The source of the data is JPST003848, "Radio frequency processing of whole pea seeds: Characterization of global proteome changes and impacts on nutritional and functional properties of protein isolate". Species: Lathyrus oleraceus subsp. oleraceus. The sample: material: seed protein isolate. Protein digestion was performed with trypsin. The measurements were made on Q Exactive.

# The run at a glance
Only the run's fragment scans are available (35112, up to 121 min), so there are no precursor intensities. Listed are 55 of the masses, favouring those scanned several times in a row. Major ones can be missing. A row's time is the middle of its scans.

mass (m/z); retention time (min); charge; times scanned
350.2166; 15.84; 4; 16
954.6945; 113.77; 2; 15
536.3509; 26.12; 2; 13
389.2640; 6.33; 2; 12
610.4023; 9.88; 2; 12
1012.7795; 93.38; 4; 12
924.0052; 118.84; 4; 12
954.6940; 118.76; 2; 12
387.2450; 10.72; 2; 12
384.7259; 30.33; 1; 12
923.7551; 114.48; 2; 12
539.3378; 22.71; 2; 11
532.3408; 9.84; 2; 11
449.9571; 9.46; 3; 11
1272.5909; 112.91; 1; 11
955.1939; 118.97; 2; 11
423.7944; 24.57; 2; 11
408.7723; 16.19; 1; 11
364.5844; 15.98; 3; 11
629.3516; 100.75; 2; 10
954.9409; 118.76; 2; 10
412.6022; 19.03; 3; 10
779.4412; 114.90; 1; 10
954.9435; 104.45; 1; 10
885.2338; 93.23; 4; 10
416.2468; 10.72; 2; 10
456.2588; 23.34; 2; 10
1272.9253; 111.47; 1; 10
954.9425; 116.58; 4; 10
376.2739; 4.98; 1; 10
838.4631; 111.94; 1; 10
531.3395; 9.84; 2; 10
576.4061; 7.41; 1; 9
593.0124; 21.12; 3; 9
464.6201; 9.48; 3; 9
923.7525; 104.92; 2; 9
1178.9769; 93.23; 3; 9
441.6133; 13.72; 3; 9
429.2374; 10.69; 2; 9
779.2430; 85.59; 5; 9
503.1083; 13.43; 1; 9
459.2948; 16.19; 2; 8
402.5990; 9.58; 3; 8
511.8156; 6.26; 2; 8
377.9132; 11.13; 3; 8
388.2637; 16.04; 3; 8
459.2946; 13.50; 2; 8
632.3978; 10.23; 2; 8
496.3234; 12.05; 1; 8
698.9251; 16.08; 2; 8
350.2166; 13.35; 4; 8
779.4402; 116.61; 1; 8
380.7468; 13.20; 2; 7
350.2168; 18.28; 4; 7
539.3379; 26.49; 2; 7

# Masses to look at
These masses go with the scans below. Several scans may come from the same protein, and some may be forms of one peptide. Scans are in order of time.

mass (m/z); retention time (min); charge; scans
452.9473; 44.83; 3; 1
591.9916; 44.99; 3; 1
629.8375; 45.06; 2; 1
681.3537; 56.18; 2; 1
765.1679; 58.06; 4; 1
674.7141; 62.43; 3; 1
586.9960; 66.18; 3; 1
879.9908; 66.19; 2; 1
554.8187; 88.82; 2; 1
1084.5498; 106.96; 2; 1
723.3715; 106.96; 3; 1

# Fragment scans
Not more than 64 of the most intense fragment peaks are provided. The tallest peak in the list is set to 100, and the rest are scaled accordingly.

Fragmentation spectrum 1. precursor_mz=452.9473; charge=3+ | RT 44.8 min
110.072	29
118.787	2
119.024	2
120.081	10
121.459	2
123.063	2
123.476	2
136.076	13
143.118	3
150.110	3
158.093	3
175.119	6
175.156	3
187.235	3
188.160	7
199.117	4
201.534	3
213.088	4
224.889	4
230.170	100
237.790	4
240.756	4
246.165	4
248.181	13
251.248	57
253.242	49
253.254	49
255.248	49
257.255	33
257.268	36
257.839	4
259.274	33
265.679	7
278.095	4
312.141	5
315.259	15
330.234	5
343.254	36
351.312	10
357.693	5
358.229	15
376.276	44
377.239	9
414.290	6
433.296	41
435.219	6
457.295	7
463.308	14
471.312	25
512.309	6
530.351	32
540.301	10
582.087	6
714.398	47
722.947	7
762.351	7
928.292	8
Best match: (tmt)-LQQDIPGK(tmt)
Conf.: 98%
Fragment assignments: y1 (376.28); y2 (433.30); y3 (530.35); y3++ (265.68); b1 (343.25); b2 (471.31); b4 (714.40); a1 (315.26); cleaved tag (230.17)

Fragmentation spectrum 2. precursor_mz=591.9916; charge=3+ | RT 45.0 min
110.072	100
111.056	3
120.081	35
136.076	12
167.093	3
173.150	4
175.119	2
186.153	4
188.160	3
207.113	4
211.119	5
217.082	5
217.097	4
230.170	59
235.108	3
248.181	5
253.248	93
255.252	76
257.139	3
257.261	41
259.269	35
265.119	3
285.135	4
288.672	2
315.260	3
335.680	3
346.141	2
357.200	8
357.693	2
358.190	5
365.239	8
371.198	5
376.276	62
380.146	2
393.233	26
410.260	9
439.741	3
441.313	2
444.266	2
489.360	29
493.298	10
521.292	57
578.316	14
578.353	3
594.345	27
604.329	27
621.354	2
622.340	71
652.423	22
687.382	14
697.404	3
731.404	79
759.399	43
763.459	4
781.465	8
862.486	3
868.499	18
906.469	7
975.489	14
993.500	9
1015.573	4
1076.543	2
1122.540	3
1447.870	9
Best match: (tmt)-YQTHFSEYIK(tmt)
Conf.: 99%
Fragment assignments: y1 (376.28); y2 (489.36); y3 (652.42); y4 (781.47); y5 (868.50); y6 (1015.57); b1 (393.23); b2 (521.29); b3 (622.34); b4 (759.40); b5 (906.47); b6 (993.50); b7 (1122.54); y4-H2O (763.46); b3-H2O (604.33); b4-H2O++ (371.20); b6-H2O (975.49); a1 (365.24); a2 (493.30); a3 (594.35); a4 (731.40); int. FS-CO (207.11); int. SE (217.08); int. FS-H2O (217.10); int. FS (235.11); int. HF-CO (257.14); int. HF (285.14); int. SEY (380.15); imm(H) (110.07); imm(F) (120.08); imm(Y) (136.08); cleaved tag (230.17)

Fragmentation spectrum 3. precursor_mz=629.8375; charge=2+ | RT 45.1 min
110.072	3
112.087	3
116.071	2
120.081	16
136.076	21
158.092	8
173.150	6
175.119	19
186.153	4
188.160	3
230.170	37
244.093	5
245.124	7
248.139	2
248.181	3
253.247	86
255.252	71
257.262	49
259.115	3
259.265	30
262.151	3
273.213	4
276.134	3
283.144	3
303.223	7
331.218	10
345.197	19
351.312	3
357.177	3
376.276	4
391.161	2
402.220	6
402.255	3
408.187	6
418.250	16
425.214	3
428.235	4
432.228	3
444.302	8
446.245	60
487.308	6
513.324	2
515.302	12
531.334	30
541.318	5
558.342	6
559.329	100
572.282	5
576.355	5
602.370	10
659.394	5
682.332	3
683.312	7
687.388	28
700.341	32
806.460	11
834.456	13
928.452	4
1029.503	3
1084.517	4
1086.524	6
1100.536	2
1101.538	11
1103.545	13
Best match: (tmt)-TLDQFYSR
Conf.: 99%
Fragment assignments: y1 (175.12); y2 (262.15); y3 (425.21); y4 (572.28); y5 (700.34); y6++ (408.19); y7 (928.45); b1 (331.22); b2 (444.30); b3 (559.33); b4 (687.39); b5 (834.46); y1-NH3 (158.09); y2-NH3 (245.12); y5-H2O (682.33); y5-NH3 (683.31); b3-H2O (541.32); a1 (303.22); a3 (531.33); a4 (659.39); a5 (806.46); int. LDQ (357.18); int. DQF (391.16); imm(R-NH3) (112.09); imm(F) (120.08); imm(Y) (136.08); cleaved tag (230.17)

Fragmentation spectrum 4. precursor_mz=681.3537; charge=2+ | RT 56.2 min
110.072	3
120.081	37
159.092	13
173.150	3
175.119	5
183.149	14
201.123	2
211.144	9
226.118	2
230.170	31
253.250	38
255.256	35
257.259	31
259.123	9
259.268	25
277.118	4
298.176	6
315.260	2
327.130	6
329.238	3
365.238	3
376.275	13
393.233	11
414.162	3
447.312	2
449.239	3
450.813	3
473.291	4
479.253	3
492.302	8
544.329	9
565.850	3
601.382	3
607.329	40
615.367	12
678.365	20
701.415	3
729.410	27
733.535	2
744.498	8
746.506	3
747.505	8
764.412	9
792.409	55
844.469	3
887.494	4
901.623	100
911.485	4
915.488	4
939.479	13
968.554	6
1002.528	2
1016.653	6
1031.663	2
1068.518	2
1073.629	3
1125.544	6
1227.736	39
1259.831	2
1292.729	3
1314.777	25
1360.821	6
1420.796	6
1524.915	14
Best match: (tmt)-VGSAANWSNNI
Conf.: 90%
Fragment assignments: b1 (329.24); b3 (473.29); b4 (544.33); b5 (615.37); b6 (729.41); b7 (915.49); b8 (1002.53); a6 (701.42); a7 (887.49); imm(W) (159.09); cleaved tag (230.17)
Another precursor seems to contribute: (tmt)-YVDANFEGAPLSPNDPAK(tmt)K(tmt) [z=4] - y1 (376.28); b2 (492.30); b3 (607.33); b4 (678.37); y2 (733.54); b5 (792.41); y4 (901.62); b6 (939.48); y5 (1016.65); b7 (1068.52); b8 (1125.54); y8 (1314.78); y10 (1524.92)

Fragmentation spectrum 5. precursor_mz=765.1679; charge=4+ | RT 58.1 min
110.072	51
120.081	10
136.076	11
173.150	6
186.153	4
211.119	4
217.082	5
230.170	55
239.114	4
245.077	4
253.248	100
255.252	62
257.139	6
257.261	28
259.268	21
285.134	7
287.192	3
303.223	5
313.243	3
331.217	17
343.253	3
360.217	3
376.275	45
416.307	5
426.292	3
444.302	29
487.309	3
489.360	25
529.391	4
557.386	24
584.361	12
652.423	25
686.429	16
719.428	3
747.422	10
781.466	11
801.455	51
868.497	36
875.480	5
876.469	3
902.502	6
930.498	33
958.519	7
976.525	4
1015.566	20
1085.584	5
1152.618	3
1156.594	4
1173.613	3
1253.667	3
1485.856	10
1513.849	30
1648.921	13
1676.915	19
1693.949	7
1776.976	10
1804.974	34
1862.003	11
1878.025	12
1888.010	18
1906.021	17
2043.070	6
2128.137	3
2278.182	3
Against scan 2, the neutral mass is about 1283.69 Da heavier. Recurring here: scan 2's y1, y2, y3, y4, y5 and y6. Shifted by that mass: that scan's b1 to 1676.92 (b10 here), b2 to 1804.97 (b11 here), b3 to 1906.02 (b12 here), b4 to 2043.07 (b13 here).
Best match: (tmt)-TLIEDEPEK(tmt)YQTHFSEYIK(tmt)
Conf.: 99%
Fragment assignments: y1 (376.28); y2 (489.36); y3 (652.42); y4 (781.47); y5 (868.50); y6 (1015.57); y7 (1152.62); y8 (1253.67); y13 (2128.14); b1 (331.22); b2 (444.30); b3 (557.39); b4 (686.43); b5 (801.46); b6 (930.50); b8 (1156.59); b9 (1513.85); b10 (1676.92); b11 (1804.97); b12 (1906.02); b13 (2043.07); b2-H2O (426.29); b12-H2O (1888.01); a1 (303.22); a2 (416.31); a3 (529.39); a6 (902.50); a9 (1485.86); a10 (1648.92); a11 (1776.98); a12 (1878.03); int. TH-CO (211.12); int. SE (217.08); int. TH (239.11); int. ED (245.08); int. HF-CO (257.14); int. HF (285.13); int. EK(tmt) (487.31); int. PEK(tmt) (584.36); int. PEK(tmt)Y (747.42); int. PEK(tmt)YQ (875.48); int. PEK(tmt)YQT (976.53); imm(H) (110.07); imm(F) (120.08); imm(Y) (136.08); cleaved tag (230.17)

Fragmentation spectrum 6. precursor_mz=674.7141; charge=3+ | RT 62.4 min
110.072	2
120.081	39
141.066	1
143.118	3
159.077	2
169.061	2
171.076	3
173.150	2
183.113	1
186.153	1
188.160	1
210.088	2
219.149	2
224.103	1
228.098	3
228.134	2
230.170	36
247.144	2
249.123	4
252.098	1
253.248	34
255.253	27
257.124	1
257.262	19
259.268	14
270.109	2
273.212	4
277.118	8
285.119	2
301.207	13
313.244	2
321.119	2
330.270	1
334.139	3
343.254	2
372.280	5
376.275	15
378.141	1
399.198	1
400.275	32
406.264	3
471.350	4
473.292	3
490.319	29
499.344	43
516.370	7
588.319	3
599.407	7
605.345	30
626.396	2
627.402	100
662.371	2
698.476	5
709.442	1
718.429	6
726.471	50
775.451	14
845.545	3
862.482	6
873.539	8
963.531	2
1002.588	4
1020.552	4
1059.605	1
Best match: (tmt)-AVVQVFEGTSGIDNK(tmt)
Conf.: 99%
Fragment assignments: y1 (376.28); y2 (490.32); y3 (605.35); y4 (718.43); y5 (775.45); y6 (862.48); y7 (963.53); y8 (1020.55); b1 (301.21); b2 (400.28); b3 (499.34); b4 (627.40); b5 (726.47); b6 (873.54); b7 (1002.59); b8 (1059.61); y2-NH3 (473.29); y3-NH3 (588.32); b5-NH3 (709.44); a1 (273.21); a2 (372.28); a3 (471.35); a4 (599.41); a5 (698.48); a6 (845.55); int. GT-H2O (141.07); int. GT (159.08); int. VF-CO (219.15); int. VQ (228.13); int. VF (247.14); int. FE-CO (249.12); int. FE (277.12); int. FEG (334.14); imm(F) (120.08); cleaved tag (230.17)

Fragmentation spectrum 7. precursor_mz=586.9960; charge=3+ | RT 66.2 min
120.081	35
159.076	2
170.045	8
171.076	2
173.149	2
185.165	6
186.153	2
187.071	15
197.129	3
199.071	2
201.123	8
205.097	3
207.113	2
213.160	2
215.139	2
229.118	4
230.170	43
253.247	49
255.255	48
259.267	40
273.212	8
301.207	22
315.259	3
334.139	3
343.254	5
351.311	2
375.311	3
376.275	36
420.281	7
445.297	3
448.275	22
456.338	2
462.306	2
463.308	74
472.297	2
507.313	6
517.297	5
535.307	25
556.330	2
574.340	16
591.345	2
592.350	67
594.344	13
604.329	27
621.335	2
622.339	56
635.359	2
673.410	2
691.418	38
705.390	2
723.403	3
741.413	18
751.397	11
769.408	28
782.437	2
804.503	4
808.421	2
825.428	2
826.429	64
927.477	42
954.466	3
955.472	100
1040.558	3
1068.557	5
Best match: (tmt)-AFSSFGEIVESK(tmt)
Conf.: 99%
Fragment assignments: y1 (376.28); y2 (463.31); y3 (592.35); y4 (691.42); y5 (804.50); b1 (301.21); b2 (448.28); b3 (535.31); b4 (622.34); b5 (769.41); b6 (826.43); b7 (955.47); b8 (1068.56); y2-H2O (445.30); y3-H2O (574.34); y4-H2O (673.41); b3-H2O (517.30); b4-H2O (604.33); b5-H2O (751.40); b6-H2O (808.42); a1 (273.21); a2 (420.28); a3 (507.31); a4 (594.34); a5 (741.41); a7 (927.48); a8 (1040.56); int. GE-CO (159.08); int. IV-CO (185.17); int. GE (187.07); int. VE-CO (201.12); int. FG (205.10); int. IV (213.16); int. VE (229.12); int. FGE (334.14); imm(F) (120.08); cleaved tag (230.17)

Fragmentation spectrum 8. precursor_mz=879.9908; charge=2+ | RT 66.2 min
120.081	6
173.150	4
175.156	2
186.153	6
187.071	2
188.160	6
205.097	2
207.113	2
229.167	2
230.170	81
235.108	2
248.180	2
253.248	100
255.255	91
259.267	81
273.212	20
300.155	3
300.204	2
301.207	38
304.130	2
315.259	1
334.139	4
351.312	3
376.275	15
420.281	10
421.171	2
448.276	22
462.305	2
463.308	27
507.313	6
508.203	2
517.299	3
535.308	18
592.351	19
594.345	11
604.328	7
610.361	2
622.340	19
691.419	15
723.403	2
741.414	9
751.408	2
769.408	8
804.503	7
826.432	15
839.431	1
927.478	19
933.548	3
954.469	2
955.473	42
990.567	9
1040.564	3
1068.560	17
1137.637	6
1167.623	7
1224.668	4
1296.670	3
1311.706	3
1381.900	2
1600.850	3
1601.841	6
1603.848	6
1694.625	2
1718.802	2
The same neutral mass as scan 7, in a different charge state and at about the same time. Recurring here: that scan's b6, b7, b8, y1, y2, y3, y4 and y5.
Best match: (tmt)-AFSSFGEIVESK(tmt)
Conf.: 99%
Fragment assignments: y1 (376.28); y2 (463.31); y3 (592.35); y4 (691.42); y5 (804.50); y6 (933.55); y7 (990.57); y8 (1137.64); y9 (1224.67); y10 (1311.71); b1 (301.21); b2 (448.28); b3 (535.31); b4 (622.34); b5 (769.41); b6 (826.43); b7 (955.47); b8 (1068.56); b9 (1167.62); b10 (1296.67); b3-H2O (517.30); b4-H2O (604.33); a1 (273.21); a2 (420.28); a3 (507.31); a4 (594.35); a5 (741.41); a7 (927.48); a8 (1040.56); int. GE (187.07); int. FG (205.10); int. FS-CO (207.11); int. FS (235.11); int. GEI (300.16); int. FGE (334.14); int. SFGE (421.17); imm(F) (120.08); cleaved tag (230.17)

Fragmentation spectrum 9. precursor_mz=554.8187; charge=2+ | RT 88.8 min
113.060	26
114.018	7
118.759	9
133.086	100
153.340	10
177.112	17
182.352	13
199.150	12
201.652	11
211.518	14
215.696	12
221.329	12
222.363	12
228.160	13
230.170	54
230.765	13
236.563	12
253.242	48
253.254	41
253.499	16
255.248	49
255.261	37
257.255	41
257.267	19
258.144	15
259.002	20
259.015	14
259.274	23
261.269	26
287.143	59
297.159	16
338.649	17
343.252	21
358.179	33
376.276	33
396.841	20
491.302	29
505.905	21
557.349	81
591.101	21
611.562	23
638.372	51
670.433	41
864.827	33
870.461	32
Best match: (ac)-MLAIFDK(tmt)
Conf.: 98%
Fragment assignments: y1 (376.28); y2 (491.30); y3 (638.37); b2 (287.14); b3 (358.18); cleaved tag (230.17)

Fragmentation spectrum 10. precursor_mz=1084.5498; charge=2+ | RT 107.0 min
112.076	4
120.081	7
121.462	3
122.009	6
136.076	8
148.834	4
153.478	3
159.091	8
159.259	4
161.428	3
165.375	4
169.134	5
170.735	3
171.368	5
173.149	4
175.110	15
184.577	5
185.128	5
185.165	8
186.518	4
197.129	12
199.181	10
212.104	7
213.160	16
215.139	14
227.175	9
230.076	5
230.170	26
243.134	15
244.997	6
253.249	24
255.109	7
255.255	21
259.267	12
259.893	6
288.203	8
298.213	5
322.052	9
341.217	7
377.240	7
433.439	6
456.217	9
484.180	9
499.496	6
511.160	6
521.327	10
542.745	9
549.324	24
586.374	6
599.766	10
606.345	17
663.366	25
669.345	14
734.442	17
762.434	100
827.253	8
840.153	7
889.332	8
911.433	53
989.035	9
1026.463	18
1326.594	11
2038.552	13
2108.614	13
Best match: [+229.1629]-YGVGGVC[+45.9877]N[+0.9840]GGGGASALVLELV
Conf.: 45%
Fragment assignments: b3 (549.32); b4 (606.35); b5 (663.37); b6 (762.43); b7 (911.43); b8 (1026.46); y2-H2O (213.16); a3 (521.33); a6 (734.44); int. N[+0.9840]GG (230.08); int. C[+45.9877]N[+0.9840]G (322.05); imm(Y) (136.08); cleaved tag (230.17)

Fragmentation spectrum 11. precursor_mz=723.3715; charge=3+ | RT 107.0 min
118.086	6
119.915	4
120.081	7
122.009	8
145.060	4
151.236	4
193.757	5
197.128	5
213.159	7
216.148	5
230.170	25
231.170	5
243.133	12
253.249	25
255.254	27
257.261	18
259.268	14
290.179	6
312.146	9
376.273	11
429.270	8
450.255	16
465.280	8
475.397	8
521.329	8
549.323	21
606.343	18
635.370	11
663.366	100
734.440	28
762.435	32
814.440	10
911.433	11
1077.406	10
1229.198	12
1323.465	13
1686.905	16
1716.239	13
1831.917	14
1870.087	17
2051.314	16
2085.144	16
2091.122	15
Best match: [+229.1629]-YGVGGVC[+45.9877]N[+0.9840]GGGGASALVLELV
Conf.: 80%
Other contenders: [+229.1629]-YGVGGVC[+45.9877]NGGGGASALVLELV isolated at M+1 [5%]
Fragment assignments, assuming the first: y1 (118.09); y2 (231.17); b2 (450.26); b3 (549.32); b4 (606.34); b5 (663.37); b6 (762.44); b7 (911.43); y2-H2O (213.16); a3 (521.33); a5 (635.37); a6 (734.44); cleaved tag (230.17)

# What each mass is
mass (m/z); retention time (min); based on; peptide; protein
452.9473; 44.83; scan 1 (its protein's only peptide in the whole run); (tmt)-LQQDIPGK(tmt); Acyl-coenzyme A oxidase (A0A9D5BAB3) (rests on one peptide)
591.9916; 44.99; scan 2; (tmt)-YQTHFSEYIK(tmt); 60S ribosomal protein L5 (A0A9D5AU47)
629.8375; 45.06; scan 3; (tmt)-TLDQFYSR; Vacuolar proton pump subunit B (A0A9D4WFA1)
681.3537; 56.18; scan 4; (tmt)-VGSAANWSNNI; DUF3700 domain-containing protein (A0A9D5AAI0)
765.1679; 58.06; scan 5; (tmt)-TLIEDEPEK(tmt)YQTHFSEYIK(tmt); 60S ribosomal protein L5 (A0A9D5AU47)
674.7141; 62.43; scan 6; (tmt)-AVVQVFEGTSGIDNK(tmt); Vacuolar proton pump subunit B (A0A9D4WFA1)
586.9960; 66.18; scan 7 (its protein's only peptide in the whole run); (tmt)-AFSSFGEIVESK(tmt); RRM domain-containing protein (A0A9D5AC37) (rests on one peptide)
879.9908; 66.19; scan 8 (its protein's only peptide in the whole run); (tmt)-AFSSFGEIVESK(tmt); RRM domain-containing protein (A0A9D5AC37) (rests on one peptide)
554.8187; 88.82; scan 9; (ac)-MLAIFDK(tmt); DUF3700 domain-containing protein (A0A9D5AAI0)
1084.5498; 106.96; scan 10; [+229.1629]-YGVGGVC[+45.9877]N[+0.9840]GGGGASALVLELV (only a guess); Aspartate transaminase aat1 (A0A9D4Y404), if the peptide is right
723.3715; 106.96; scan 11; [+229.1629]-YGVGGVC[+45.9877]N[+0.9840]GGGGASALVLELV (uncertain); Aspartate transaminase aat1 (A0A9D4Y404)

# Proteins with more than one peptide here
- Scans 2 and 5: 2 peptides of 60S ribosomal protein L5 (KIW84_045387, A0A9D5AU47). These scans cover residues 230-248 of its 320 residues.
- Scans 3 and 6: 2 peptides of Vacuolar proton pump subunit B (KIW84_066255, A0A9D4WFA1). These scans cover residues 100-114 and 510-517 of its 521 residues.
- Scans 4 and 9: 2 peptides of DUF3700 domain-containing protein (KIW84_065526, A0A9D5AAI0). These scans cover residues 1-7 and 240-250 of its 250 residues.